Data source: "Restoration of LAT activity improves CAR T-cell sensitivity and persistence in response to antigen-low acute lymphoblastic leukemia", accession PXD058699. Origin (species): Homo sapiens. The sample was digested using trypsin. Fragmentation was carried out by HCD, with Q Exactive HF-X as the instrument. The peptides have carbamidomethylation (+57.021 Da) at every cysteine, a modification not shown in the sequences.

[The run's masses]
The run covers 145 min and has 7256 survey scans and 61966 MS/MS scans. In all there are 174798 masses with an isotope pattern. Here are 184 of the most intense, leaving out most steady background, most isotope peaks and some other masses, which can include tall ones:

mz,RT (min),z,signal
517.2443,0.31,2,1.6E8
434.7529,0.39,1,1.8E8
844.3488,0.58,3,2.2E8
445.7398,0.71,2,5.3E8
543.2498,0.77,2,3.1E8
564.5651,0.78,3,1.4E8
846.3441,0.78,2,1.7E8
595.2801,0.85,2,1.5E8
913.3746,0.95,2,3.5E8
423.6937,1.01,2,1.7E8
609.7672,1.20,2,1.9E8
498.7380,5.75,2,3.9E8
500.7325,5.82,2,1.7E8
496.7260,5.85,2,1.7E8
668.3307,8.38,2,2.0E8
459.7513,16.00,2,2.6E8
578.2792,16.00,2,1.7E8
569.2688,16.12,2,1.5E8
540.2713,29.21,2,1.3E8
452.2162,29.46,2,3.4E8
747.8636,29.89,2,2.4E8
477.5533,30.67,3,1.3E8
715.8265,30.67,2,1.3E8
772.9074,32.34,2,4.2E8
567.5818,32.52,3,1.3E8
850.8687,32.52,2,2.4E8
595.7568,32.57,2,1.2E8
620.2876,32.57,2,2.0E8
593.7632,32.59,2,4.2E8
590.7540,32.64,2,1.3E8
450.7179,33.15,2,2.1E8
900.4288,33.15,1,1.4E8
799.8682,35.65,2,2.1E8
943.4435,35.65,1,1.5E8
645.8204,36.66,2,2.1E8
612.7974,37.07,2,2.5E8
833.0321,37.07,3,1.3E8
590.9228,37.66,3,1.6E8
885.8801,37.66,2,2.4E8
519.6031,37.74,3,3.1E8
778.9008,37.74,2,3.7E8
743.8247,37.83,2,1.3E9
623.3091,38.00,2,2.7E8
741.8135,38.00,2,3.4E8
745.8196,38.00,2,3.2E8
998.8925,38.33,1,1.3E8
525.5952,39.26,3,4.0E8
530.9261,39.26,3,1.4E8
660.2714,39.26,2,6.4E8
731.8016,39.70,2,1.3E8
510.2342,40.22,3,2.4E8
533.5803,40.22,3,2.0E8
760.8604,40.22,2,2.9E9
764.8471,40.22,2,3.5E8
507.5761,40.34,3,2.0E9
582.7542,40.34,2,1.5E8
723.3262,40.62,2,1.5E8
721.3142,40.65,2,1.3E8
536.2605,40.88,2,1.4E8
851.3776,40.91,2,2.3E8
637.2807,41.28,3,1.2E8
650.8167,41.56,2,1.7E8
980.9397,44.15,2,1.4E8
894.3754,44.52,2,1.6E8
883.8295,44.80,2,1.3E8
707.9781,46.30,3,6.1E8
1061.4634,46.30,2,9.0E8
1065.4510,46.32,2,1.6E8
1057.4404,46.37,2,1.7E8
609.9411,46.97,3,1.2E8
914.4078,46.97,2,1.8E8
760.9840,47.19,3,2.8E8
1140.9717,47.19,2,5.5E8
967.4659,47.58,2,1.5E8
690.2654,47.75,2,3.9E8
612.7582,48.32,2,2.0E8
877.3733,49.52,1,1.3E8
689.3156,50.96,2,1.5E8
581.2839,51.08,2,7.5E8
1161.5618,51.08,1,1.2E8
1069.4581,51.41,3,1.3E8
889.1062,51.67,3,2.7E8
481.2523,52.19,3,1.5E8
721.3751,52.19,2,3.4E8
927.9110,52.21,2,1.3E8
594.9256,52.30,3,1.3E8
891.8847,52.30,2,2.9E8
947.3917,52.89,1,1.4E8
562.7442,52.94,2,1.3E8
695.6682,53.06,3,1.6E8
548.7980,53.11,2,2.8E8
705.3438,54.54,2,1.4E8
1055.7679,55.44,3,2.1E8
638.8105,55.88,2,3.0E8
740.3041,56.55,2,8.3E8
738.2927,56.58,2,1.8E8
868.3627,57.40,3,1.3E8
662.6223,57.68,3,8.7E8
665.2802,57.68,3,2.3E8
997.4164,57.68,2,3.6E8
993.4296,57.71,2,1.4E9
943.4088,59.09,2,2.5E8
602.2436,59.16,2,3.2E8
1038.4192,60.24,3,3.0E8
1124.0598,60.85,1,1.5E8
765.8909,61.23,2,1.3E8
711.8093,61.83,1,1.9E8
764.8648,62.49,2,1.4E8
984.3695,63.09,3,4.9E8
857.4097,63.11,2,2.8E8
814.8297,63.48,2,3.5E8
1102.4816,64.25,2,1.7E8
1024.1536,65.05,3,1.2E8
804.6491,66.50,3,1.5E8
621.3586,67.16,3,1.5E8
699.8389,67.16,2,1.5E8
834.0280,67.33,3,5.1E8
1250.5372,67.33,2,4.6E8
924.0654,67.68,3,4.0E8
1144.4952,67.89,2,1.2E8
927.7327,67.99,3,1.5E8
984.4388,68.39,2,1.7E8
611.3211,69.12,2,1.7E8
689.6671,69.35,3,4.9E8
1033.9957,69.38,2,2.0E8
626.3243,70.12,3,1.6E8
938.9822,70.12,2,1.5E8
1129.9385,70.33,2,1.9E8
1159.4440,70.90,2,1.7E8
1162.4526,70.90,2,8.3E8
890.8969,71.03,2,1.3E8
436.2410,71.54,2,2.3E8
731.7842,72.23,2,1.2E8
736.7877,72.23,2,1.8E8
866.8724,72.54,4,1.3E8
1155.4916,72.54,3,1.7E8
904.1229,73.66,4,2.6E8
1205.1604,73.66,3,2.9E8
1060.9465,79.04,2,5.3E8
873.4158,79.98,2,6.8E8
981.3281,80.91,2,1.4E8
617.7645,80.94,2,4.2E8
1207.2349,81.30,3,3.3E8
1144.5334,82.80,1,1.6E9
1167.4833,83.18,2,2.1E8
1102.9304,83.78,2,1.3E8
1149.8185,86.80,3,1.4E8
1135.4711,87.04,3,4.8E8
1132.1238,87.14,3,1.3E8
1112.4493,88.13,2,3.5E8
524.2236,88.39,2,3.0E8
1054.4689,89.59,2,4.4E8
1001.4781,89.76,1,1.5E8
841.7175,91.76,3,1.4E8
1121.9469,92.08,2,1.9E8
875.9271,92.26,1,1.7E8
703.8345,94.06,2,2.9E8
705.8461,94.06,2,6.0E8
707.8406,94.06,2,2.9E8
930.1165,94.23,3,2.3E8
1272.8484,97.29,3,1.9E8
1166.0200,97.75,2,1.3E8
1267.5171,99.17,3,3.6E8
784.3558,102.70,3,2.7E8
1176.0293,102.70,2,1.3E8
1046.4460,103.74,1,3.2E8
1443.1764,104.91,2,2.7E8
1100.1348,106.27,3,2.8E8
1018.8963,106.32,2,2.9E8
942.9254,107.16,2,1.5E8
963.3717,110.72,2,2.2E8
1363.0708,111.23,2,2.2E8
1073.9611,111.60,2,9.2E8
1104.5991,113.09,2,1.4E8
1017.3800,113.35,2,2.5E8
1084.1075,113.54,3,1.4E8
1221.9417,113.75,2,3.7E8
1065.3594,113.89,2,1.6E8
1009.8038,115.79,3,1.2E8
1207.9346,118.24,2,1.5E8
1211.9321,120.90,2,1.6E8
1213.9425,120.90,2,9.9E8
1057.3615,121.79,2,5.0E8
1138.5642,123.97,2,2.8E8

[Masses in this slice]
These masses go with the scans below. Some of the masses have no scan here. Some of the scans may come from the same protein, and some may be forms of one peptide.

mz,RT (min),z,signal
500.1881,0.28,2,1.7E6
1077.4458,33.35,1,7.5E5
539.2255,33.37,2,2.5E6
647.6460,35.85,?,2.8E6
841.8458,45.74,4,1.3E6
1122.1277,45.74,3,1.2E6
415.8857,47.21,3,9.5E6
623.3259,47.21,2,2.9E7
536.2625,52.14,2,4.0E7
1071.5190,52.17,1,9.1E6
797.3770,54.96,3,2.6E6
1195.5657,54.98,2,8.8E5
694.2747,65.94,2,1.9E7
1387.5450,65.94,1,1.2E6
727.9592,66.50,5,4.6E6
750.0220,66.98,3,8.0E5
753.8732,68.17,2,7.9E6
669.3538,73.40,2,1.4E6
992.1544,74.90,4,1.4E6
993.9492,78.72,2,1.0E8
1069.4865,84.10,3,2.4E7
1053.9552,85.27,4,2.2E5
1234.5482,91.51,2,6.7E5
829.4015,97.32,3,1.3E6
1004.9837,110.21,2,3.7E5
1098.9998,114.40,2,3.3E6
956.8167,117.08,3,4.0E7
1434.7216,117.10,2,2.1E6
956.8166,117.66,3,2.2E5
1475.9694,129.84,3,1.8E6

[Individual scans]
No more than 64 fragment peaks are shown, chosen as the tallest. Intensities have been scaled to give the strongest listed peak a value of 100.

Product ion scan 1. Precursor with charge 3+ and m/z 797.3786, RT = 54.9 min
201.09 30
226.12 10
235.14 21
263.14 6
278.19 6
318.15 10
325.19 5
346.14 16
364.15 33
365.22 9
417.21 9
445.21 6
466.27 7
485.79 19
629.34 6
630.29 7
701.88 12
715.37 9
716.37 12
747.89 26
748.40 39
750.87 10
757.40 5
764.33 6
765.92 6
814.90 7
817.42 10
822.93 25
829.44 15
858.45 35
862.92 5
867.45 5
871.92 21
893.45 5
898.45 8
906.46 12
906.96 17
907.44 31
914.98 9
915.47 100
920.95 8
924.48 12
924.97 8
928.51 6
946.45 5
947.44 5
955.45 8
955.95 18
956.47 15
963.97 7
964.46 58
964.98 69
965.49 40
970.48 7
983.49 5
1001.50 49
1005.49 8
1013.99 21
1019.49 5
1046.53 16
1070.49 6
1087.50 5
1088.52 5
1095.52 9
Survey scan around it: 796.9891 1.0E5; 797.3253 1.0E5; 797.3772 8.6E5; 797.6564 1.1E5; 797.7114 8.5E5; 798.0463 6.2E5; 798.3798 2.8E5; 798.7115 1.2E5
Ions assigned:
m/z 201.09: b2
m/z 235.14: YV-CO internal
m/z 263.14: YV internal
m/z 346.14: b3-H2O
m/z 364.15: b3
m/z 365.22: y3
m/z 445.21: b4-H2O
m/z 466.27: y4
m/z 629.34: y5
m/z 630.29: b6-H2O
m/z 701.88: y13-H3PO4++
m/z 716.37: y6
m/z 750.87: y13++
m/z 765.92: y14-H3PO4++
m/z 814.90: y14++
m/z 817.42: y7
m/z 822.93: y15-H3PO4++
m/z 858.45: y16-H3PO4++
m/z 862.92: y15-H2O++
m/z 871.92: y15++
m/z 907.44: y16++
m/z 915.47: y17-H3PO4++
m/z 955.45: y17-H2O++
m/z 955.95: y17-NH3++
m/z 964.46: y17++
m/z 983.49: y9-H2O
m/z 1001.50: y9
m/z 1005.49: y18-NH3++
m/z 1013.99: y18++
m/z 1046.53: y19-H3PO4++
m/z 1095.52: y19++
Candidate: EAYVNANQAR[Label:13C(6)]VS[Phospho]PSTSYTPSR[Label:13C(6)]
Chance of being right: 0.98
Alternative assignments: none in contention
Protein: Mini-chromosome maintenance complex-binding protein (MCMBP, Q9BTE3)

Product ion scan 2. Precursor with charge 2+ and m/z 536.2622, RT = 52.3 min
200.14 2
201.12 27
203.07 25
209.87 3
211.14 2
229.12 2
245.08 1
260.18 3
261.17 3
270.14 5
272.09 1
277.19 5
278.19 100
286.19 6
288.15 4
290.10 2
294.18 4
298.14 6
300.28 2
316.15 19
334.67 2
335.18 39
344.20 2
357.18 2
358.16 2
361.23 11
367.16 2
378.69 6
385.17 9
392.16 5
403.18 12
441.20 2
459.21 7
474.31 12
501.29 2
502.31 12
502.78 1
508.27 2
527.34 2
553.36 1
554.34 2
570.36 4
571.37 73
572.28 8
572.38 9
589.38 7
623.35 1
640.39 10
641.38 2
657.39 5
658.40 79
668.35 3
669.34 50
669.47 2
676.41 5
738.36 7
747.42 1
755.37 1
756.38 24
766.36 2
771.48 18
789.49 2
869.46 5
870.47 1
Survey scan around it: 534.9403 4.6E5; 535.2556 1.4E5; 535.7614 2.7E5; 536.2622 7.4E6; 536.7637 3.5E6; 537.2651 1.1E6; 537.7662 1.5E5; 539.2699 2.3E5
Ions assigned:
m/z 201.12: IS internal
m/z 203.07: b2
m/z 211.14: PL internal
m/z 229.12: DI internal
m/z 260.18: y2-H2O
m/z 261.17: y2-NH3
m/z 278.19: y2
m/z 286.19: y5-H3PO4++
m/z 288.15: a3
m/z 298.14: b3-H2O
m/z 316.15: b3
m/z 335.18: y5++
m/z 361.23: y3-H3PO4
m/z 378.69: y6++
m/z 385.17: b4-H2O
m/z 392.16: PLT[Phospho] internal
m/z 403.18: b4
m/z 441.20: y3-H2O
m/z 459.21: y3
m/z 474.31: y4-H3PO4
m/z 571.37: y5-H3PO4
m/z 658.40: y6-H3PO4
m/z 669.34: y5
m/z 738.36: y6-H2O
m/z 756.38: y6
m/z 771.48: y7-H3PO4
m/z 869.46: y7
Candidate: SDISPLT[Phospho]PR[Label:13C(6)]
Chance of being right: 0.99
Alternative assignments: none in contention
Protein: Microtubule-associated protein 1B (MAP1B, P46821)

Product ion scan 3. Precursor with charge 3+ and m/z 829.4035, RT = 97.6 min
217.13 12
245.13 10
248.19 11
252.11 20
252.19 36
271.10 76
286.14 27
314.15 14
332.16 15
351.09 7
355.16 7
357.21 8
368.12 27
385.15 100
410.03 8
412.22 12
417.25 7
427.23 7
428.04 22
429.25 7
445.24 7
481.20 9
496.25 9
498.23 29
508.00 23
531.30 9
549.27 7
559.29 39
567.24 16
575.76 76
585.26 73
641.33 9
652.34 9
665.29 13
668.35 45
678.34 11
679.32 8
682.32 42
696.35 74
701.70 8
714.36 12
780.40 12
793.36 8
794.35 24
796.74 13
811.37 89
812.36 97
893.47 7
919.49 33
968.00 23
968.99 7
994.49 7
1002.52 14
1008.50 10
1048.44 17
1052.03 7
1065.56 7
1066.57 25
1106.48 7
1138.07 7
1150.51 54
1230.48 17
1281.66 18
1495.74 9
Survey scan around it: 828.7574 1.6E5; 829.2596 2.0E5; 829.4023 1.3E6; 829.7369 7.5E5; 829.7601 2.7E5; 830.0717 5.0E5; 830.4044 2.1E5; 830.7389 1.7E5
Ions assigned:
m/z 252.19: y2
m/z 286.14: b3
m/z 496.25: y4
m/z 641.33: y11++
m/z 780.40: b8-H3PO4
m/z 796.74: precursor-H3PO4+++
m/z 893.47: b9-H3PO4
m/z 919.49: y8
m/z 968.00: y17++
m/z 1002.52: y18-H3PO4++
m/z 1008.50: b10-H3PO4
m/z 1066.57: y9
m/z 1106.48: b10
m/z 1138.07: y21-H3PO4++
m/z 1281.66: y11
Candidate: LGDVS[Phospho]PTQIDVSQFGSFK[Label:2H(4)]EDTK[Label:2H(4)]
Chance of being right: 0.98
Alternative assignments: none in contention
Protein: Microtubule-associated protein 1B (MAP1B, P46821)

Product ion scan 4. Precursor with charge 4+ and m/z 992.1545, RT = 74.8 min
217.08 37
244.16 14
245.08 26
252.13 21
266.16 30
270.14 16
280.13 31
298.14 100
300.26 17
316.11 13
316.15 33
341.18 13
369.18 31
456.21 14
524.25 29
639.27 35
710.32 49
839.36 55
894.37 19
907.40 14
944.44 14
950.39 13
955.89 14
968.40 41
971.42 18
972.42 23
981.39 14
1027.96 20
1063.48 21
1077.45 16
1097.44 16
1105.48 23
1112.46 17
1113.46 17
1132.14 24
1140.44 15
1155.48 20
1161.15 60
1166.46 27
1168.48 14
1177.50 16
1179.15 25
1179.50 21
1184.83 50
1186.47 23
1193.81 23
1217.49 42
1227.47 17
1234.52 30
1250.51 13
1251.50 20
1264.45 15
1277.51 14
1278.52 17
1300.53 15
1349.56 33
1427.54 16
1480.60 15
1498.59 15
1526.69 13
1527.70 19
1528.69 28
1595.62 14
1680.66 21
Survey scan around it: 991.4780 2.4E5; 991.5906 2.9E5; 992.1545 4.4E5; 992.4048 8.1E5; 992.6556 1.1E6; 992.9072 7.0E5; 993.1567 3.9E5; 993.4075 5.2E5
Ions assigned:
m/z 217.08: b2
m/z 245.08: ED internal
m/z 266.16: y2
m/z 298.14: b3-H2O
m/z 316.11: DEA internal
m/z 316.15: b3
m/z 369.18: b4-H2O
m/z 456.21: b5-H2O
m/z 524.25: y4
m/z 639.27: y5
m/z 710.32: y6
m/z 839.36: y7
m/z 950.39: y8-H2O
m/z 955.89: y16++
m/z 968.40: y8
m/z 971.42: y17-H3PO4++
m/z 1027.96: y18-H3PO4++
m/z 1063.48: y19-H3PO4++
m/z 1097.44: y9
m/z 1105.48: b11-H2O
m/z 1112.46: y19++
m/z 1166.46: y10-H3PO4
m/z 1168.48: y20-NH3++
m/z 1193.81: y31+++
m/z 1217.49: y32+++
m/z 1250.51: y33+++
m/z 1264.45: y10
m/z 1349.56: b13-H2O
m/z 1480.60: b14-H2O
m/z 1498.59: b14
m/z 1595.62: b15-H2O
m/z 1680.66: y15-H3PO4
Candidate: ESVASGDDR[Label:13C(6)]AEEDMDEAIEK[Label:2H(4)]GEAEQS[Phospho]EEEADEEDK[Label:2H(4)]
Chance of being right: 0.99
Alternative assignments: none in contention
Protein: Microtubule-associated protein 1B (MAP1B, P46821)

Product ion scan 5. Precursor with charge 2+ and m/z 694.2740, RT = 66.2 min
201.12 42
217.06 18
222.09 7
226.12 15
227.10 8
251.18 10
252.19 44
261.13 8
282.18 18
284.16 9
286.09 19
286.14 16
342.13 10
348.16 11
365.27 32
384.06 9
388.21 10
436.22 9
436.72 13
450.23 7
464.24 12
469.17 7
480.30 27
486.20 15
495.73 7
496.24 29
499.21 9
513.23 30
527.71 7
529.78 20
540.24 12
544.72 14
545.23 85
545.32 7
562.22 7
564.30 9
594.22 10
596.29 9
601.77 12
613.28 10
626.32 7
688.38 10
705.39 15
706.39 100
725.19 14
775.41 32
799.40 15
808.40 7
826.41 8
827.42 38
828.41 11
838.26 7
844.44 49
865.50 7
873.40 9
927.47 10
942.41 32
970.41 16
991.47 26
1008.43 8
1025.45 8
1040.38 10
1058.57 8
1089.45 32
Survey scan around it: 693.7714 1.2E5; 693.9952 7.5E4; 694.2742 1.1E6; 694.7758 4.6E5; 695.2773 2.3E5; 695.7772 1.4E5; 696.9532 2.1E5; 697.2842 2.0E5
Ions assigned:
m/z 201.12: b2
m/z 227.10: PE internal
m/z 252.19: y2
m/z 261.13: LM[Oxidation] internal
m/z 284.16: b3-CH4SO
m/z 342.13: PED internal
m/z 348.16: b3
m/z 365.27: y3
m/z 388.21: y7-H3PO4++
m/z 480.30: y4
m/z 545.23: y9-H3PO4++
m/z 562.22: y9-CH4SO++
m/z 594.22: y9++
m/z 601.77: y10-H3PO4++
m/z 688.38: y6-H2O
m/z 706.39: y6
m/z 775.41: y7-H3PO4
m/z 873.40: y7
m/z 942.41: y8-H3PO4
m/z 1040.38: y8
m/z 1089.45: y9-H3PO4
Candidate: SLM[Oxidation]S[Phospho]S[Phospho]PEDLTK[Label:2H(4)]
Chance of being right: 0.99
Alternative assignments: none in contention
Protein: Microtubule-associated protein 1B (MAP1B, P46821)

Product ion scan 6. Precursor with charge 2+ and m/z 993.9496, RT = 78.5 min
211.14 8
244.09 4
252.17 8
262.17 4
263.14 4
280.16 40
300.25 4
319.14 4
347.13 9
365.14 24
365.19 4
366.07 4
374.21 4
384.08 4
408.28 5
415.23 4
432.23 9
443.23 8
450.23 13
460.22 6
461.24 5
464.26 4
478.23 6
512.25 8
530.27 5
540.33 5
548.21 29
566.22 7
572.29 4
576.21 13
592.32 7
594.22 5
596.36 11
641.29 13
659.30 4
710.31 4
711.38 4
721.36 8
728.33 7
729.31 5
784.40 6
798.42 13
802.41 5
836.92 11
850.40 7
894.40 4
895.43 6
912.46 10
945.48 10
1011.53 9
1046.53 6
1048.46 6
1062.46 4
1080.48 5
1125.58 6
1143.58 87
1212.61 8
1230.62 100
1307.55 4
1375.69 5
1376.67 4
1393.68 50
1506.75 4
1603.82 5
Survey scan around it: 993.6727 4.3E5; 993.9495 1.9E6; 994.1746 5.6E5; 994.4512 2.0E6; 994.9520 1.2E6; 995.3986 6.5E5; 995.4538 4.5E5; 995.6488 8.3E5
Ions assigned:
m/z 211.14: PL internal
m/z 366.07: b3-H2O
m/z 374.21: PLY internal
m/z 384.08: b3
m/z 408.28: y4
m/z 461.24: PLYS internal
m/z 566.22: a5
m/z 572.29: y11++
m/z 576.21: b5-H2O
m/z 594.22: b5
m/z 596.36: y6
m/z 659.30: b6-H3PO4
m/z 711.38: y7
m/z 798.42: y8
m/z 802.41: y15++
m/z 836.92: y16-H3PO4++
m/z 945.48: y9
m/z 1046.53: y10
m/z 1125.58: y11-H2O
m/z 1143.58: y11
m/z 1212.61: y12-H2O
m/z 1230.62: y12
m/z 1376.67: y13-NH3
m/z 1393.68: y13
m/z 1506.75: y14
m/z 1603.82: y15
Candidate: ESS[Phospho]PLYSPTFSDSTSAVK[Label:2H(4)]
Chance of being right: 0.95
Alternative assignments: none in contention
Protein: Microtubule-associated protein 1B (MAP1B, P46821)

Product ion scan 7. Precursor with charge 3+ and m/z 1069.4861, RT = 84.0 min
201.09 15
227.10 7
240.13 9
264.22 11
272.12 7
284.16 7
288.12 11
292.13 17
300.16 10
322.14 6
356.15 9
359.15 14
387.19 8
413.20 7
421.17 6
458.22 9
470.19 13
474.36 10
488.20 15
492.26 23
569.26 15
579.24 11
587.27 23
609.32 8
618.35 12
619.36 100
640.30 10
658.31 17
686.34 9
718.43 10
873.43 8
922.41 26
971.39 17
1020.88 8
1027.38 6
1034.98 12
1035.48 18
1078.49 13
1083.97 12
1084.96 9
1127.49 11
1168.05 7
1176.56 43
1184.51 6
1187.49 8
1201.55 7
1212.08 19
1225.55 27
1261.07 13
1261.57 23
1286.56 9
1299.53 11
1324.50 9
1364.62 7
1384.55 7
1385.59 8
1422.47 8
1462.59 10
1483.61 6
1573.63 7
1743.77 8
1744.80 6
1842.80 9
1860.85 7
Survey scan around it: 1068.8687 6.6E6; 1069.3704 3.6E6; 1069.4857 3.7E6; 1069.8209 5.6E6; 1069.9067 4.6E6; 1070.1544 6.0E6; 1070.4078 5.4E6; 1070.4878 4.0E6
Ions assigned:
m/z 240.13: b3-H2O
m/z 272.12: AEA internal
m/z 284.16: PVS internal
m/z 288.12: SAE internal
m/z 300.16: AEV internal
m/z 387.19: b4
m/z 413.20: VSPE internal
m/z 458.22: b5
m/z 492.26: y4
m/z 569.26: b6-H2O
m/z 587.27: b6
m/z 609.32: PVSPEV internal
m/z 686.34: b7
m/z 1027.38: y8
m/z 1034.98: y18-H3PO4++
m/z 1035.48: y18-H3PO4++ isotope
m/z 1078.49: y19-H3PO4++
m/z 1083.97: y18++
m/z 1127.49: y19++
m/z 1176.56: y21-H3PO4++
m/z 1187.49: y10-H3PO4
m/z 1212.08: y22-H3PO4++
m/z 1225.55: y21++
m/z 1261.07: y22++
m/z 1261.57: y22++ isotope
m/z 1286.56: y11-H3PO4
m/z 1384.55: y11
m/z 1483.61: y12
m/z 1743.77: y15-H3PO4
Candidate: VSAEAEVAPVSPEVTQEVVEEHCAS[Phospho]PEDK[Label:2H(4)]
Chance of being right: 0.90
Alternative assignments: none in contention
Protein: Microtubule-associated protein 1B (MAP1B, P46821)

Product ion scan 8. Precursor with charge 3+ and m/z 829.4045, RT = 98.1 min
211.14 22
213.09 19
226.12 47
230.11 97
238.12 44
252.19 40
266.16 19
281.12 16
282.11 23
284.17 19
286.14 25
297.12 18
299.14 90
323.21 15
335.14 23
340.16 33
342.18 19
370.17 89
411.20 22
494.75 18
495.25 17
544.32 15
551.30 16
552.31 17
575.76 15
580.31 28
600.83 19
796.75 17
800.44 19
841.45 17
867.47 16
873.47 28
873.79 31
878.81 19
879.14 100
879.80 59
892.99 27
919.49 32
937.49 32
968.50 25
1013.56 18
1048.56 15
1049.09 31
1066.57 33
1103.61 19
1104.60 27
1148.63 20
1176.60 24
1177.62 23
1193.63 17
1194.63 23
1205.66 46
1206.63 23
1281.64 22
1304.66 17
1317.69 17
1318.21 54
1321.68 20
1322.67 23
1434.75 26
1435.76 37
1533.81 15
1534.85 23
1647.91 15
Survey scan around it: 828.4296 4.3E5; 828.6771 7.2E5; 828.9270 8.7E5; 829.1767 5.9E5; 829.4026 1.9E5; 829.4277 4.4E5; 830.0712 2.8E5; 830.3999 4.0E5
The same precursor as scan 3 and at about the same time. Recurring here: scan 3's b3, y2, y8, y9 and y11.
Ions assigned:
m/z 252.19: y2
m/z 286.14: b3
m/z 796.75: precursor-H3PO4+++
m/z 919.49: y8
m/z 1048.56: y9-H2O
m/z 1066.57: y9
m/z 1176.60: y10-H2O
m/z 1194.63: y10
m/z 1281.64: y11
m/z 1322.67: b13-H3PO4
Candidate: LGDVS[Phospho]PTQIDVSQFGSFK[Label:2H(4)]EDTK[Label:2H(4)]
Chance of being right: 0.60
Alternative assignments: LGDVSPT[Phospho]QIDVSQFGSFK[Label:2H(4)]EDTK[Label:2H(4)] (prob. 0.05); LGDVSPTQIDVS[Phospho]QFGSFK[Label:2H(4)]EDTK[Label:2H(4)] (prob. 0.05); none of these (prob. 0.30)
Protein: Microtubule-associated protein 1B (MAP1B, P46821), if the peptide is right

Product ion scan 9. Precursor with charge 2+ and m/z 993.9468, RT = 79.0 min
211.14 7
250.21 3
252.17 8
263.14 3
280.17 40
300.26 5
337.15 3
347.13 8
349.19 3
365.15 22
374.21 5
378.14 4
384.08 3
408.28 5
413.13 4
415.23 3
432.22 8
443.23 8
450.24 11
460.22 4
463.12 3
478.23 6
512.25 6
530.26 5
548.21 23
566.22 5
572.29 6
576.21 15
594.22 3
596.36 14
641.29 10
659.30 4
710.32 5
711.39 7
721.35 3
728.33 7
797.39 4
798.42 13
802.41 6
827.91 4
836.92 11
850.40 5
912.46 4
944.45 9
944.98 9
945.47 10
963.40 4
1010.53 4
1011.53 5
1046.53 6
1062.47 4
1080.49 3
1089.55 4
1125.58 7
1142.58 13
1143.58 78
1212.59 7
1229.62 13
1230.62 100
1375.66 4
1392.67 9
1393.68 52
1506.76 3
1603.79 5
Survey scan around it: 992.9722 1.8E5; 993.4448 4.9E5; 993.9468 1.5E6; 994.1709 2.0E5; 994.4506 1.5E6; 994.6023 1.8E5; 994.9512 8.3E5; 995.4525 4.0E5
The same precursor as scan 6 and at about the same time. The peaks in common include that scan's y10, y11, y11++, y12, y13, y14, y15 and y15++.
Ions assigned:
m/z 211.14: PL internal
m/z 250.21: y2
m/z 374.21: PLY internal
m/z 378.14: S[Phospho]PL internal
m/z 384.08: b3
m/z 408.28: y4
m/z 463.12: b4-H2O
m/z 566.22: a5
m/z 572.29: y11++
m/z 576.21: b5-H2O
m/z 594.22: b5
m/z 596.36: y6
m/z 659.30: b6-H3PO4
m/z 711.39: y7
m/z 798.42: y8
m/z 802.41: y15++
m/z 836.92: y16-H3PO4++
m/z 944.45: b9-H3PO4
m/z 945.47: y9
m/z 1046.53: y10
m/z 1125.58: y11-H2O
m/z 1143.58: y11
m/z 1212.59: y12-H2O
m/z 1230.62: y12
m/z 1375.66: y13-H2O
m/z 1393.68: y13
m/z 1506.76: y14
m/z 1603.79: y15
Candidate: ESS[Phospho]PLYSPTFSDSTSAVK[Label:2H(4)]
Chance of being right: 0.90
Alternative assignments: ES[Phospho]SPLYSPTFSDSTSAVK[Label:2H(4)] (prob. 0.10)
Protein: Microtubule-associated protein 1B (MAP1B, P46821)

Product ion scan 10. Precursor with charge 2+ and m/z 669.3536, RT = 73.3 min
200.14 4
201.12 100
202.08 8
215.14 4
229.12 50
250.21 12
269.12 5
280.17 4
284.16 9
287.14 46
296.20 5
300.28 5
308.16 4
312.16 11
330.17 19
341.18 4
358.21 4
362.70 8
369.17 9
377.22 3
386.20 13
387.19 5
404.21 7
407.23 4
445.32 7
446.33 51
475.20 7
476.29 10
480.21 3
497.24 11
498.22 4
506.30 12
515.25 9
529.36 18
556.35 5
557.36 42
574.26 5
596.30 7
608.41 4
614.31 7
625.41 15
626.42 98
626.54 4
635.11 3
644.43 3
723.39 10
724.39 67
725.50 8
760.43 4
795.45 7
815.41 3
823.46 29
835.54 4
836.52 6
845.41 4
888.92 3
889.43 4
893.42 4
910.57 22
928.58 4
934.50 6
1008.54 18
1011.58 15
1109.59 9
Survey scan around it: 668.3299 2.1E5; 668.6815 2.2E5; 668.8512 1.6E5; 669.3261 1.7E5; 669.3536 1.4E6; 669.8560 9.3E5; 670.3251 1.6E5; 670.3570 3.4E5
Ions assigned:
m/z 201.12: a2
m/z 215.14: LT internal
m/z 229.12: b2
m/z 250.21: y2
m/z 269.12: TGQ-H2O internal
m/z 287.14: TGQ internal
m/z 296.20: PVV internal
m/z 312.16: b3-H2O
m/z 330.17: b3
m/z 362.70: y6++
m/z 369.17: b4-H2O
m/z 386.20: TGQV internal
m/z 387.19: b4
m/z 446.33: y4
m/z 475.20: VPT[Phospho]P internal
m/z 497.24: b5-H2O
m/z 498.22: b5-NH3
m/z 515.25: b5
m/z 529.36: y5-H3PO4
m/z 574.26: PT[Phospho]PVV internal
m/z 596.30: b6-H2O
m/z 614.31: b6
m/z 626.42: y6-H3PO4
m/z 724.39: y6
m/z 823.46: y7
m/z 910.57: y9-H3PO4
m/z 934.50: y8-NH3
m/z 1008.54: y9
m/z 1109.59: y10
Candidate: DLTGQVPT[Phospho]PVVK[Label:2H(4)]
Chance of being right: 0.99
Alternative assignments: none in contention
Protein: Microtubule-associated protein 1B (MAP1B, P46821)

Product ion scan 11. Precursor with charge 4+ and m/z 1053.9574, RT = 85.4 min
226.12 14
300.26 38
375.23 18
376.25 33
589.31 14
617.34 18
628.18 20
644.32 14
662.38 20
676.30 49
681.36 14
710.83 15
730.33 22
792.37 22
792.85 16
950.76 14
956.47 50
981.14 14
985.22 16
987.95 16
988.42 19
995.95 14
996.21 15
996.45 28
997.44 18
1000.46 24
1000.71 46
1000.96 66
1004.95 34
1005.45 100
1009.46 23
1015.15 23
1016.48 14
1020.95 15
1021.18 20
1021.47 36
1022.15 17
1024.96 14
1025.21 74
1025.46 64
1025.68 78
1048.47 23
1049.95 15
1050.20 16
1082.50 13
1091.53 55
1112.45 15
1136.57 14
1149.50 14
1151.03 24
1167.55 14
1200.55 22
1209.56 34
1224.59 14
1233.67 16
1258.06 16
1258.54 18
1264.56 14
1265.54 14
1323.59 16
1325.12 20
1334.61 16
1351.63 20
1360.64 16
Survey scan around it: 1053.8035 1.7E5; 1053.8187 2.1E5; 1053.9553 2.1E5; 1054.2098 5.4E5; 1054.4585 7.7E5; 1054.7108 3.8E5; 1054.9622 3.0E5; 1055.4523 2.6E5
Ions assigned: nothing assigned
Candidate: no confident match

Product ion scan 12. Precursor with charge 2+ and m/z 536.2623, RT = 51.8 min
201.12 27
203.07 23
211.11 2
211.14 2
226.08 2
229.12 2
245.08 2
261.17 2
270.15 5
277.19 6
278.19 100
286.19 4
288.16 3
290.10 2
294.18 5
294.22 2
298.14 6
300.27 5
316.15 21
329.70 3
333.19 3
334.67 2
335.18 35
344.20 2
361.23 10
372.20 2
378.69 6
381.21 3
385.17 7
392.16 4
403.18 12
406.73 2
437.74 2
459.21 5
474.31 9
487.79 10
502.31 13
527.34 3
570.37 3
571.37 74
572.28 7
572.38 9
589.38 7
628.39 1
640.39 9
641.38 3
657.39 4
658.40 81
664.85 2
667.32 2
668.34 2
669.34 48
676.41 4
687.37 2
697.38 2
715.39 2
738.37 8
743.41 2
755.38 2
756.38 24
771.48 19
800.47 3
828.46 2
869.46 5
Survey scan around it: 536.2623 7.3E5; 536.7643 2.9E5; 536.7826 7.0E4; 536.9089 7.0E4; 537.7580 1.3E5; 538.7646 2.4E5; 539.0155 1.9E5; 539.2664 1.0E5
The same precursor as scan 2 and at about the same time. The peaks in common include scan 2's b4, y2, y3, y5, y5++, y6, y6++ and y7.
Ions assigned:
m/z 201.12: IS internal
m/z 203.07: b2
m/z 211.14: PL internal
m/z 229.12: DI internal
m/z 261.17: y2-NH3
m/z 278.19: y2
m/z 286.19: y5-H3PO4++
m/z 288.16: a3
m/z 298.14: b3-H2O
m/z 316.15: b3
m/z 329.70: y6-H3PO4++
m/z 335.18: y5++
m/z 361.23: y3-H3PO4
m/z 378.69: y6++
m/z 385.17: b4-H2O
m/z 392.16: PLT[Phospho] internal
m/z 403.18: b4
m/z 459.21: y3
m/z 474.31: y4-H3PO4
m/z 571.37: y5-H3PO4
m/z 658.40: y6-H3PO4
m/z 669.34: y5
m/z 738.37: y6-H2O
m/z 756.38: y6
m/z 771.48: y7-H3PO4
m/z 869.46: y7
Candidate: SDISPLT[Phospho]PR[Label:13C(6)]
Chance of being right: 0.99
Alternative assignments: none in contention
Protein: Microtubule-associated protein 1B (MAP1B, P46821)

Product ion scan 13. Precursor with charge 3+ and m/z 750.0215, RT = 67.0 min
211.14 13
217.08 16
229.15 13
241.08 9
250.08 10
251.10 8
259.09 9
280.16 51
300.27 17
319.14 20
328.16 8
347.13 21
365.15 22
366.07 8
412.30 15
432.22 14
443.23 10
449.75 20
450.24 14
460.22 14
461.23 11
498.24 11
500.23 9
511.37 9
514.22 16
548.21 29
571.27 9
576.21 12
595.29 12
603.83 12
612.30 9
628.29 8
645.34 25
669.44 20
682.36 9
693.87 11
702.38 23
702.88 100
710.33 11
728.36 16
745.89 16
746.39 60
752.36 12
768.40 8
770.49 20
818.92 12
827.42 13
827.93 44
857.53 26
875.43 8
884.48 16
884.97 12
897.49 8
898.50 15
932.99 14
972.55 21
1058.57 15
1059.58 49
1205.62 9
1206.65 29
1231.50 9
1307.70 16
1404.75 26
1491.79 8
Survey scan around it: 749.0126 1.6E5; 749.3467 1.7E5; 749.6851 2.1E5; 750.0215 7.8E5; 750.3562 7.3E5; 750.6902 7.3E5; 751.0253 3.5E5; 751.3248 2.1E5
Against scan 6, the neutral mass is about 261.16 Da heavier. Moved by the same mass: that scan's y4 to 669.44 (y6 here), y6 to 857.53 (y8 here), y7 to 972.55 (y9 here), y8 to 1059.58 (y10 here), y9 to 1206.65 (y11 here).
Ions assigned:
m/z 211.14: PL internal
m/z 217.08: b2
m/z 251.10: YS internal
m/z 366.07: b3-H2O
m/z 412.30: y3
m/z 511.37: y4
m/z 576.21: b5-H2O
m/z 603.83: y11++
m/z 645.34: y12-H2O++
m/z 669.44: y6
m/z 693.87: y13-H2O++
m/z 702.88: y13++
m/z 746.39: y14++
m/z 770.49: y7
m/z 818.92: y15-H2O++
m/z 827.93: y15++
m/z 857.53: y8
m/z 884.48: y16++
m/z 932.99: y17++
m/z 972.55: y9
m/z 1059.58: y10
m/z 1206.65: y11
m/z 1307.70: y12
m/z 1404.75: y13
m/z 1491.79: y14
Candidate: ESS[Phospho]PLYSPTFSDSTSAVK[Label:2H(4)]EK[Label:2H(4)]
Chance of being right: 0.90
Alternative assignments: ES[Phospho]SPLYSPTFSDSTSAVK[Label:2H(4)]EK[Label:2H(4)] (prob. 0.05)
Protein: Microtubule-associated protein 1B (MAP1B, P46821)

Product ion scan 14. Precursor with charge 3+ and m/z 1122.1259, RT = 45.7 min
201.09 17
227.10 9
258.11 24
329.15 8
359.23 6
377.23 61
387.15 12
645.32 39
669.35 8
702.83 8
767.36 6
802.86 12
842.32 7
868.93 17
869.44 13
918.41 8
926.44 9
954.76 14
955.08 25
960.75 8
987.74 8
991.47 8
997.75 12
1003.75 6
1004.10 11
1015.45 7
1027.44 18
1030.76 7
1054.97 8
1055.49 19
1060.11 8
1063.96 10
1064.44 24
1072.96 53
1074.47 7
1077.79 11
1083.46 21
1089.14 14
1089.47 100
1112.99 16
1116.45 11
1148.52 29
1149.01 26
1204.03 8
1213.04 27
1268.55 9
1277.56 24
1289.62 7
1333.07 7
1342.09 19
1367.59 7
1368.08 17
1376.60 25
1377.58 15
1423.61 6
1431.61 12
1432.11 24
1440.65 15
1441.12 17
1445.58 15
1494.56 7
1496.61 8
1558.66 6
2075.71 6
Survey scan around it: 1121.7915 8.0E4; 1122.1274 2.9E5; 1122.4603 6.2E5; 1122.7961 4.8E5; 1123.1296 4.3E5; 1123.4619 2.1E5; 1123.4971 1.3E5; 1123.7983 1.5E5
Ions assigned:
m/z 201.09: EA internal
m/z 227.10: EP internal
m/z 258.11: b3
m/z 329.15: AEQ internal
m/z 359.23: y3-H2O
m/z 377.23: y3
m/z 387.15: b4
m/z 645.32: y10++
m/z 669.35: y5
m/z 702.83: y11++
m/z 767.36: y12++
m/z 802.86: y13++
m/z 842.32: b8-H3PO4
m/z 868.93: y14++
m/z 926.44: y15++
m/z 1055.49: y17++
m/z 1060.11: y26+++
m/z 1089.47: precursor-H3PO4+++
m/z 1112.99: y18++
m/z 1116.45: precursor-NH3+++
m/z 1148.52: y19++
m/z 1204.03: y20-H2O++
m/z 1213.04: y20++
m/z 1268.55: y21-H2O++
m/z 1277.56: y21++
m/z 1289.62: y10
m/z 1333.07: y22-H2O++
m/z 1342.09: y22++
m/z 1376.60: y23-H3PO4++
m/z 1445.58: b25-H3PO4++
m/z 1494.56: b25++
m/z 2075.71: b18
Candidate: GEAEQS[Phospho]EEEADEEDK[Label:2H(4)]AEDAR[Label:13C(6)]EEEYEPEK[Label:2H(4)]
Chance of being right: 0.99
Alternative assignments: none in contention
Protein: Microtubule-associated protein 1B (MAP1B, P46821)

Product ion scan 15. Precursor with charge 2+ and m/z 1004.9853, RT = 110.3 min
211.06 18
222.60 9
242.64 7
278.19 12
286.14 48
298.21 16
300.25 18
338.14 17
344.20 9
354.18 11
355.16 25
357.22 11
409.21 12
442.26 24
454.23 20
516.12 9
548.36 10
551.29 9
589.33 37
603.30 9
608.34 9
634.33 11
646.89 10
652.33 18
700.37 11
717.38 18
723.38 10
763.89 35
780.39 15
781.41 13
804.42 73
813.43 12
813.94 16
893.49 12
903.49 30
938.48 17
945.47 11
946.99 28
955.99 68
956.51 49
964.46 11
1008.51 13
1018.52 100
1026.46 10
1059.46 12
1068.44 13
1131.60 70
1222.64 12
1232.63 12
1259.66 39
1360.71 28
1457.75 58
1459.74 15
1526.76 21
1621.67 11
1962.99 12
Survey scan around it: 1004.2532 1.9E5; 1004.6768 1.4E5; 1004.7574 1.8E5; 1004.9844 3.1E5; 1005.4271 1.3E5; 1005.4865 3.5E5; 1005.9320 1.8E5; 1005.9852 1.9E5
Compared with scan 3, the neutral mass is about 477.23 Da lighter. Recurring here: scan 3's b3. Shifted by that mass: that scan's y8 to 442.26 (y4 here), y9 to 589.33 (y5 here), y11 to 804.42 (y7 here).
Ions assigned:
m/z 286.14: b3
m/z 298.21: y2
m/z 442.26: y4
m/z 454.23: b5-H3PO4
m/z 551.29: b6-H3PO4
m/z 589.33: y5
m/z 652.33: b7-H3PO4
m/z 700.37: y6-NH3
m/z 763.89: y14-H3PO4++
m/z 780.39: b8-H3PO4
m/z 804.42: y7
m/z 813.43: y15-H3PO4++
m/z 903.49: y8
m/z 955.99: precursor-H3PO4++
m/z 1018.52: y9
m/z 1131.60: y10
m/z 1259.66: y11
m/z 1360.71: y12
m/z 1457.75: y13
m/z 1526.76: b15-H3PO4
Candidate: LGDVS[Phospho]PTQIDVSQFGSFK[Label:2H(4)]
Chance of being right: 0.99
Alternative assignments: none in contention
Protein: Microtubule-associated protein 1B (MAP1B, P46821)

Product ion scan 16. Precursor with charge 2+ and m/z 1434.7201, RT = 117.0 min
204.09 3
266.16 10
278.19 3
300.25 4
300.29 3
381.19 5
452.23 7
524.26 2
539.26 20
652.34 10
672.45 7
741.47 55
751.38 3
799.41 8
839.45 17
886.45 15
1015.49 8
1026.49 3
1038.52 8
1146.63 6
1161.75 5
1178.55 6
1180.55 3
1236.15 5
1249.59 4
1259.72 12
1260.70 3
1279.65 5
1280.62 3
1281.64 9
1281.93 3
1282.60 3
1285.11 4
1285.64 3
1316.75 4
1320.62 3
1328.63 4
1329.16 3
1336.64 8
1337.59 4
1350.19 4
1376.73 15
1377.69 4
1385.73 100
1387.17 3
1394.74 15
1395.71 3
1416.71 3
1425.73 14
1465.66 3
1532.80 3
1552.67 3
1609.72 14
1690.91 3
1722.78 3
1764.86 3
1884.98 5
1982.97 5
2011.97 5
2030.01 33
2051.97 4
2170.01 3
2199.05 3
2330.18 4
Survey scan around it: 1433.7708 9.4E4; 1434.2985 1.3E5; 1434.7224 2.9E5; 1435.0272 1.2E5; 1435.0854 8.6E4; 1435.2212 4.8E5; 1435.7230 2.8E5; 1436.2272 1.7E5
Ions assigned:
m/z 266.16: y2
m/z 381.19: y3
m/z 452.23: y4
m/z 539.26: y5
m/z 652.34: y6
m/z 672.45: b6
m/z 741.47: b7-H3PO4
m/z 799.41: y7
m/z 839.45: b7
m/z 886.45: y8
m/z 1015.49: y9
m/z 1026.49: b19-H2O++
m/z 1146.63: b10
m/z 1161.75: b11-H3PO4
m/z 1178.55: y10
m/z 1236.15: y23-H3PO4++
m/z 1249.59: y11
m/z 1259.72: b11
m/z 1279.65: y24-H3PO4++
m/z 1285.11: y23++
m/z 1316.75: b12
m/z 1328.63: y24++
m/z 1336.64: y12
m/z 1385.73: precursor-H3PO4++
m/z 1425.73: precursor-H2O++
m/z 1465.66: y13
m/z 1532.80: b14
m/z 1552.67: y14
m/z 1609.72: y15
m/z 1690.91: b16
m/z 1722.78: y16
m/z 1884.98: b18-H3PO4
m/z 1982.97: b18
m/z 2011.97: y19-H2O
m/z 2030.01: y19
m/z 2199.05: b20-H2O
m/z 2330.18: b21
Candidate: VLSPLR[Label:13C(6)]S[Phospho]PPLIGSESAYESFLSADDK[Label:2H(4)]
Chance of being right: 0.98
Alternative assignments: none in contention
Protein: Microtubule-associated protein 1B (MAP1B, P46821)

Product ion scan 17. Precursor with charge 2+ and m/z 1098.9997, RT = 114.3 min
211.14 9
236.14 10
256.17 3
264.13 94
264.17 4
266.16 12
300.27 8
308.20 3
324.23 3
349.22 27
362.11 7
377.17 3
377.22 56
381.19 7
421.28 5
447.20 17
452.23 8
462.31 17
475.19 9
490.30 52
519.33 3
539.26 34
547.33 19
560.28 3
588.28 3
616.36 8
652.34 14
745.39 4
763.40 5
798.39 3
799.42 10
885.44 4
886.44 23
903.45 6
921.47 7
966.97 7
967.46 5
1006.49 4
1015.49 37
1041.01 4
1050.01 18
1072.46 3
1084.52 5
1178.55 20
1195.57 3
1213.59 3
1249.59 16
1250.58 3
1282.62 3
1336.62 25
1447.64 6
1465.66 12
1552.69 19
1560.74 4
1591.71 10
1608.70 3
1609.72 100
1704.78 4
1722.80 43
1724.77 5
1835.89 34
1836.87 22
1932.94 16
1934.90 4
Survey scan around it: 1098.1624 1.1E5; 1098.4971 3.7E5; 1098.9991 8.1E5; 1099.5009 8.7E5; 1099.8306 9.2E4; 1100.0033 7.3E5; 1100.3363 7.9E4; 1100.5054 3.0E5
Compared with scan 16, the neutral mass is about 671.44 Da lighter. Shared peaks include scan 16's y9, y10, y11, y12, y13, y14, y15 and y16. Shifted by that mass: scan 16's b10 to 475.19 (b4 here), b11 to 588.28 (b5 here).
Ions assigned:
m/z 211.14: PL internal
m/z 264.13: b3-H3PO4
m/z 266.16: y2
m/z 308.20: PPL internal
m/z 324.23: PLI internal
m/z 362.11: b3
m/z 377.22: b4-H3PO4
m/z 381.19: y3
m/z 421.28: PPLI internal
m/z 447.20: a4
m/z 452.23: y4
m/z 475.19: b4
m/z 490.30: b5-H3PO4
m/z 539.26: y5
m/z 547.33: b6-H3PO4
m/z 560.28: a5
m/z 588.28: b5
m/z 652.34: y6
m/z 763.40: b8-H3PO4
m/z 799.42: y7
m/z 886.44: y8
m/z 921.47: b10-H3PO4
m/z 966.97: y18++
m/z 1006.49: y19-H2O++
m/z 1015.49: y9
m/z 1050.01: precursor-H3PO4++
m/z 1084.52: b11-H3PO4
m/z 1178.55: y10
m/z 1249.59: y11
m/z 1336.62: y12
m/z 1447.64: y13-H2O
m/z 1465.66: y13
m/z 1552.69: y14
m/z 1560.74: b15-H3PO4
m/z 1591.71: y15-H2O
m/z 1609.72: y15
m/z 1704.78: y16-H2O
m/z 1722.80: y16
m/z 1835.89: y17
m/z 1932.94: y18
Candidate: S[Phospho]PPLIGSESAYESFLSADDK[Label:2H(4)]
Chance of being right: 0.99
Alternative assignments: none in contention
Protein: Microtubule-associated protein 1B (MAP1B, P46821)

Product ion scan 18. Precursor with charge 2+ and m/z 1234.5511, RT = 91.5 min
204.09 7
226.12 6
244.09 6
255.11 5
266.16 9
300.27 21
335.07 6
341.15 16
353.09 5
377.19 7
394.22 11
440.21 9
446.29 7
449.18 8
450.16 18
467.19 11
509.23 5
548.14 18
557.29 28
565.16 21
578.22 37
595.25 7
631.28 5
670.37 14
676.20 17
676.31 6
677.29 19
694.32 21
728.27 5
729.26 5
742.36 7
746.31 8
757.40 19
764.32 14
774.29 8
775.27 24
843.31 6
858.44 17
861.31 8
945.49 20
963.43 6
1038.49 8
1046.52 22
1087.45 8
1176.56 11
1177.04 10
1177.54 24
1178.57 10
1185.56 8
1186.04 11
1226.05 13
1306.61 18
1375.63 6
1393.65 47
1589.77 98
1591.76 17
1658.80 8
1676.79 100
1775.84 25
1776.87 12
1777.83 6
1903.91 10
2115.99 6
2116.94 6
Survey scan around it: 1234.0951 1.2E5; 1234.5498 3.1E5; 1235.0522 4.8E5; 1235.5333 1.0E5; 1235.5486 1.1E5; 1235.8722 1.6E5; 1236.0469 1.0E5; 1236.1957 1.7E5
Ions assigned:
m/z 244.09: DQ internal
m/z 255.11: b3-H3PO4
m/z 266.16: y2
m/z 335.07: b3-H2O
m/z 341.15: PDQ internal
m/z 353.09: b3
m/z 377.19: y3-NH3
m/z 394.22: y3
m/z 440.21: PDQV internal
m/z 467.19: b5-H3PO4
m/z 548.14: b5-NH3
m/z 557.29: y4
m/z 565.16: b5
m/z 595.25: b6-H3PO4
m/z 670.37: y5
m/z 676.20: b6-NH3
m/z 694.32: b7-H3PO4
m/z 757.40: y6
m/z 774.29: b7-H2O
m/z 775.27: b7-NH3
m/z 858.44: y7
m/z 861.31: b8-H2O
m/z 945.49: y8
m/z 1046.52: y9
m/z 1185.56: precursor-H3PO4++
m/z 1226.05: precursor-NH3++
m/z 1306.61: y11
m/z 1375.63: y12-H2O
m/z 1393.65: y12
m/z 1589.77: y14
m/z 1658.80: y15-H2O
m/z 1676.79: y15
m/z 1775.84: y16
m/z 1903.91: y17
m/z 2115.99: y19
Candidate: QGS[Phospho]PDQVSPVSEMTSTSLYQDK[Label:2H(4)]
Chance of being right: 0.99
Alternative assignments: none in contention
Protein: Microtubule-associated protein 1B (MAP1B, P46821)

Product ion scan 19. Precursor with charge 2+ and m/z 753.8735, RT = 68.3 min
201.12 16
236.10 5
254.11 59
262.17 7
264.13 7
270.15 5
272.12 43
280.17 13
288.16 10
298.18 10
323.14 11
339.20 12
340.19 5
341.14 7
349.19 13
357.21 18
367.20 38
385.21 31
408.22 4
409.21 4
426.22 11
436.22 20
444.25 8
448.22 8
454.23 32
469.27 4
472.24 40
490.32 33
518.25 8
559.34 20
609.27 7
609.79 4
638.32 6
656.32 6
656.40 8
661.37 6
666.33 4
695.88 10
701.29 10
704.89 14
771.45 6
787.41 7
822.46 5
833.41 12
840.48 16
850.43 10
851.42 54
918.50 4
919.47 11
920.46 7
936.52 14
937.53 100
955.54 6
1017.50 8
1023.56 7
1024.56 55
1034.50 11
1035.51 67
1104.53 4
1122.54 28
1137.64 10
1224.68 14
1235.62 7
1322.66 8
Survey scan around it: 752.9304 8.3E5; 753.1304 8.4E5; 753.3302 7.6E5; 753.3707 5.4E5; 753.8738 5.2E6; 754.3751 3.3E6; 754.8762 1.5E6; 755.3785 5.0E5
Ions assigned:
m/z 201.12: SL internal
m/z 254.11: b3-H2O
m/z 262.17: y2-H2O
m/z 270.15: SLS-H2O internal
m/z 272.12: b3
m/z 288.16: SLS internal
m/z 298.18: PSL internal
m/z 340.19: PLE internal
m/z 357.21: a4
m/z 367.20: b4-H2O
m/z 385.21: b4
m/z 444.25: a5
m/z 454.23: b5-H2O
m/z 469.27: y9-H3PO4++
m/z 472.24: b5
m/z 490.32: y4
m/z 518.25: y9++
m/z 559.34: y5-H3PO4
m/z 638.32: b7-H2O
m/z 661.37: y13-H3PO4++
m/z 704.89: precursor-H3PO4++
m/z 833.41: y7-H2O
m/z 840.48: y8-H3PO4
m/z 850.43: b9
m/z 851.42: y7
m/z 937.53: y9-H3PO4
m/z 1017.50: y9-H2O
m/z 1024.56: y10-H3PO4
m/z 1035.51: y9
m/z 1104.53: y10-H2O
m/z 1122.54: y10
m/z 1137.64: y11-H3PO4
m/z 1224.68: y12-H3PO4
m/z 1235.62: y11
m/z 1322.66: y12
Candidate: SPSLSPSPPS[Phospho]PLEK[Label:2H(4)]
Chance of being right: 0.99
Alternative assignments: none in contention
Protein: Microtubule-associated protein 1B (MAP1B, P46821)

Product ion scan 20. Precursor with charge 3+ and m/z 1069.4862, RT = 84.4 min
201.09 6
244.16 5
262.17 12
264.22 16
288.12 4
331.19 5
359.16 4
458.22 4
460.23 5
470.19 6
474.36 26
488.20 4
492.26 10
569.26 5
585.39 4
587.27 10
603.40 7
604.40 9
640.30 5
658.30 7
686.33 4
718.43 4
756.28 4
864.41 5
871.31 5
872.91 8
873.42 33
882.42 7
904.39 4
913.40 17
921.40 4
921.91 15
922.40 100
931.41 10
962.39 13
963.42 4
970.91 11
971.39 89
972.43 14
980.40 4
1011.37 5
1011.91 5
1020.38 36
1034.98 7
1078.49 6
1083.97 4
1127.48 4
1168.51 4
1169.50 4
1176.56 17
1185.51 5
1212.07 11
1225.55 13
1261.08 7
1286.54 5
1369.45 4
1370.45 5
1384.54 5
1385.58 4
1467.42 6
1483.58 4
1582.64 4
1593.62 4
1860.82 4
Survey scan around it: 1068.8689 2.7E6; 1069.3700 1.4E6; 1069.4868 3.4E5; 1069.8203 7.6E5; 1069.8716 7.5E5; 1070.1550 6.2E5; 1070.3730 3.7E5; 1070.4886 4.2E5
Same precursor as scan 7 and at about the same time. Recurring here: scan 7's b7, y4, y11, y12, y18++, y19++, y21++ and y22++.
Ions assigned:
m/z 288.12: SAE internal
m/z 359.16: TQE internal
m/z 458.22: b5
m/z 492.26: y4
m/z 569.26: b6-H2O
m/z 587.27: b6
m/z 686.33: b7
m/z 921.91: y16-H3PO4++
m/z 962.39: y16-NH3++
m/z 970.91: y16++
m/z 1034.98: y18-H3PO4++
m/z 1078.49: y19-H3PO4++
m/z 1083.97: y18++
m/z 1127.48: y19++
m/z 1168.51: y20-NH3++
m/z 1176.56: y21-H3PO4++
m/z 1212.07: y22-H3PO4++
m/z 1225.55: y21++
m/z 1261.08: y22++
m/z 1286.54: y11-H3PO4
m/z 1384.54: y11
m/z 1483.58: y12
Candidate: VSAEAEVAPVSPEVTQEVVEEHCAS[Phospho]PEDK[Label:2H(4)]
Chance of being right: 0.90
Alternative assignments: none in contention
Protein: Microtubule-associated protein 1B (MAP1B, P46821)

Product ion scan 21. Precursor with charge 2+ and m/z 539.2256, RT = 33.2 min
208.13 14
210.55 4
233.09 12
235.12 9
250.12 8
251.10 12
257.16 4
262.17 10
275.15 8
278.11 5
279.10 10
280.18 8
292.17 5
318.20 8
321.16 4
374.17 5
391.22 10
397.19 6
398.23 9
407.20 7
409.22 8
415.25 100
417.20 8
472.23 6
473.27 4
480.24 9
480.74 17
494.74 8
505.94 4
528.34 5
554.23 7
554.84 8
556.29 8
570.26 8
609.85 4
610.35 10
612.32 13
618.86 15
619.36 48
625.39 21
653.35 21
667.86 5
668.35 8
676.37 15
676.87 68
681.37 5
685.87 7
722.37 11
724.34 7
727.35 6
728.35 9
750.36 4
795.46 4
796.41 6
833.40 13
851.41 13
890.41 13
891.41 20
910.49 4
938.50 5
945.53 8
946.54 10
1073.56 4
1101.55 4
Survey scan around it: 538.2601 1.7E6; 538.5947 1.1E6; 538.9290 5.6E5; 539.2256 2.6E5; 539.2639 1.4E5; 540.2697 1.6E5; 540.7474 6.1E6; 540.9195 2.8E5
Ions assigned:
m/z 262.17: y2-H2O
m/z 280.18: y2
m/z 391.22: y3-H2O
m/z 409.22: y3
m/z 556.29: y4
m/z 653.35: y5
m/z 722.37: y6-H3PO4
m/z 851.41: y7-H3PO4
Candidate: GAES[Phospho]PFEEK[Label:2H(4)]
Chance of being right: 0.90
Alternative assignments: none in contention
Protein: Microtubule-associated protein 1B (MAP1B, P46821)

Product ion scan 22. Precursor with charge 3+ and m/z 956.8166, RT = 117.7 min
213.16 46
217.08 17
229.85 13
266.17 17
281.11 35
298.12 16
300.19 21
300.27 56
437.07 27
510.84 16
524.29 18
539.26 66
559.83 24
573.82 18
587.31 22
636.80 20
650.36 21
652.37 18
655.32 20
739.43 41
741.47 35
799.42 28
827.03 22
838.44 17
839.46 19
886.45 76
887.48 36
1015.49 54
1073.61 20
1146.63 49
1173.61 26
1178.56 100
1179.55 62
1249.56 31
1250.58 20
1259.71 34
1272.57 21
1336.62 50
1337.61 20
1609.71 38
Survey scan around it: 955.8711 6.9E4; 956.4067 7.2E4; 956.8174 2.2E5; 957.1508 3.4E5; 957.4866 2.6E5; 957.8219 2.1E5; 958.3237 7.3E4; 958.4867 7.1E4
The same neutral mass as scan 16, at another charge. Shared peaks include that scan's y2, y5, y7, y8, y9, y10, y12 and y15.
Ions assigned:
m/z 213.16: b2
m/z 217.08: SE internal
m/z 266.17: y2
m/z 300.19: b3
m/z 539.26: y5
m/z 573.82: b10++
m/z 650.36: b12-NH3++
m/z 741.47: b7-H3PO4
m/z 799.42: y7
m/z 839.46: b7
m/z 886.45: y8
m/z 1015.49: y9
m/z 1146.63: b10
m/z 1178.56: y10
m/z 1259.71: b11
m/z 1336.62: y12
m/z 1609.71: y15
Candidate: VLSPLR[Label:13C(6)]S[Phospho]PPLIGSESAYESFLSADDK[Label:2H(4)]
Chance of being right: 0.80
Alternative assignments: VLS[Phospho]PLR[Label:13C(6)]SPPLIGSESAYESFLSADDK[Label:2H(4)] (prob. 0.10)
Protein: Microtubule-associated protein 1B (MAP1B, P46821)

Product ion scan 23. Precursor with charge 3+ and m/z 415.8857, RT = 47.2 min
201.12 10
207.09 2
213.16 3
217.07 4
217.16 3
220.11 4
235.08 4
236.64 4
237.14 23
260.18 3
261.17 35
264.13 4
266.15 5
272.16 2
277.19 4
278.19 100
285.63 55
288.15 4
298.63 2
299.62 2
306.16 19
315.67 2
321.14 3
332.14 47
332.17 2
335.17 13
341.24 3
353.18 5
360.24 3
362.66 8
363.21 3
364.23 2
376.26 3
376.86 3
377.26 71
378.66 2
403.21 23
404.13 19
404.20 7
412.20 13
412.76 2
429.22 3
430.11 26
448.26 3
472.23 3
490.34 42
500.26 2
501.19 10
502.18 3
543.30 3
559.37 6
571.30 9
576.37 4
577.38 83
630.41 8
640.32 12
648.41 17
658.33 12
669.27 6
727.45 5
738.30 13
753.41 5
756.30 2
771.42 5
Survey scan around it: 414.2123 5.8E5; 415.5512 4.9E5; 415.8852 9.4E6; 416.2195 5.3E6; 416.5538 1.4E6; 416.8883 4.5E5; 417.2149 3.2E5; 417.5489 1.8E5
Ions assigned:
m/z 201.12: SL internal
m/z 213.16: LV internal
m/z 237.14: b2
m/z 260.18: y2-H2O
m/z 261.17: y2-NH3
m/z 266.15: PPA internal
m/z 278.19: y2
m/z 299.62: b5++
m/z 306.16: b3-H3PO4
m/z 353.18: PPAS internal
m/z 360.24: y3-NH3
m/z 364.23: y7-H2O++
m/z 377.26: y3
m/z 378.66: b7++
m/z 403.21: b4-H3PO4
m/z 404.13: b3
m/z 412.76: y8-H2O++
m/z 490.34: y4
m/z 500.26: b5-H3PO4
m/z 501.19: b4
m/z 559.37: y5-H2O
m/z 571.30: b6-H3PO4
m/z 577.38: y5
m/z 630.41: y6-H2O
m/z 648.41: y6
m/z 658.33: b7-H3PO4
m/z 669.27: b6
m/z 727.45: y7-H2O
m/z 738.30: b7-H2O
m/z 756.30: b7
m/z 771.42: b8-H3PO4
Candidate: VHS[Phospho]PPASLVPR[Label:13C(6)]
Chance of being right: 0.99
Alternative assignments: none in contention
Protein: Mini-chromosome maintenance complex-binding protein (MCMBP, Q9BTE3)

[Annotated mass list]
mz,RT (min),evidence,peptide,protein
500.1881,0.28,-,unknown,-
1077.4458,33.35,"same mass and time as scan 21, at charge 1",GAES[Phospho]PFEEK[Label:2H(4)],MAP1B
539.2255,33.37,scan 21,GAES[Phospho]PFEEK[Label:2H(4)],MAP1B
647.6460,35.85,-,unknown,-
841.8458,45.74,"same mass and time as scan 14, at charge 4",GEAEQS[Phospho]EEEADEEDK[Label:2H(4)]AEDAR[Label:13C(6)]EEEYEPEK[Label:2H(4)],MAP1B
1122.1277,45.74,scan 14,GEAEQS[Phospho]EEEADEEDK[Label:2H(4)]AEDAR[Label:13C(6)]EEEYEPEK[Label:2H(4)],MAP1B
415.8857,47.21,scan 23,VHS[Phospho]PPASLVPR[Label:13C(6)],MCMBP
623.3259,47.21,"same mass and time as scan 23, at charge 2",VHS[Phospho]PPASLVPR[Label:13C(6)],MCMBP
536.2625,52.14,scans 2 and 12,SDISPLT[Phospho]PR[Label:13C(6)],MAP1B
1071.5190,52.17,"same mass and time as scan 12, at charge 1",SDISPLT[Phospho]PR[Label:13C(6)],MAP1B
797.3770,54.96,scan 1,EAYVNANQAR[Label:13C(6)]VS[Phospho]PSTSYTPSR[Label:13C(6)],MCMBP
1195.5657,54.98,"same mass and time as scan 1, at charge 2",EAYVNANQAR[Label:13C(6)]VS[Phospho]PSTSYTPSR[Label:13C(6)],MCMBP
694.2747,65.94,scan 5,SLM[Oxidation]S[Phospho]S[Phospho]PEDLTK[Label:2H(4)],MAP1B
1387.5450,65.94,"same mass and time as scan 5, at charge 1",SLM[Oxidation]S[Phospho]S[Phospho]PEDLTK[Label:2H(4)],MAP1B
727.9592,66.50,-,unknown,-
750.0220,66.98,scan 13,ESS[Phospho]PLYSPTFSDSTSAVK[Label:2H(4)]EK[Label:2H(4)] (site uncertain),MAP1B
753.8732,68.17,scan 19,SPSLSPSPPS[Phospho]PLEK[Label:2H(4)],MAP1B
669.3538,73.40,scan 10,DLTGQVPT[Phospho]PVVK[Label:2H(4)],MAP1B
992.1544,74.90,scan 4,ESVASGDDR[Label:13C(6)]AEEDMDEAIEK[Label:2H(4)]GEAEQS[Phospho]EEEADEEDK[Label:2H(4)],MAP1B
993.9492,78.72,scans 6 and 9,ESS[Phospho]PLYSPTFSDSTSAVK[Label:2H(4)],MAP1B
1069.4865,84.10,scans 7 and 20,VSAEAEVAPVSPEVTQEVVEEHCAS[Phospho]PEDK[Label:2H(4)],MAP1B
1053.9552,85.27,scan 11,unknown,-
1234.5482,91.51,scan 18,QGS[Phospho]PDQVSPVSEMTSTSLYQDK[Label:2H(4)],MAP1B
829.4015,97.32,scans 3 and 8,LGDVS[Phospho]PTQIDVSQFGSFK[Label:2H(4)]EDTK[Label:2H(4)],MAP1B
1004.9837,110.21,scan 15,LGDVS[Phospho]PTQIDVSQFGSFK[Label:2H(4)],MAP1B
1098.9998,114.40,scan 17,S[Phospho]PPLIGSESAYESFLSADDK[Label:2H(4)],MAP1B
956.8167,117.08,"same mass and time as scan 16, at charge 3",VLSPLR[Label:13C(6)]S[Phospho]PPLIGSESAYESFLSADDK[Label:2H(4)],MAP1B
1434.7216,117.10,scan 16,VLSPLR[Label:13C(6)]S[Phospho]PPLIGSESAYESFLSADDK[Label:2H(4)],MAP1B
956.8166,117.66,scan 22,VLSPLR[Label:13C(6)]S[Phospho]PPLIGSESAYESFLSADDK[Label:2H(4)] (site uncertain),MAP1B
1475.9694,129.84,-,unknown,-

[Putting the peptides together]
- Scans 1 and 23: 2 peptides of Mini-chromosome maintenance complex-binding protein (MCMBP, Q9BTE3). These scans cover residues 143-163 and 296-306 of its 642 residues.
- Scans 2, 3, 4, 5, 6, 7, 9, 10, 12, 13, 14, 15, 16, 17, 18, 19, 20, 21 and 22: 15 peptides of Microtubule-associated protein 1B (MAP1B, P46821). These scans cover residues 520-531, 828-838, 991-1038, 1256-1269, 1288-1316, 1394-1419, 1424-1432, 1436-1457, 1497-1518 and 1782-1810 of its 2468 residues. Scan 8 may belong here too.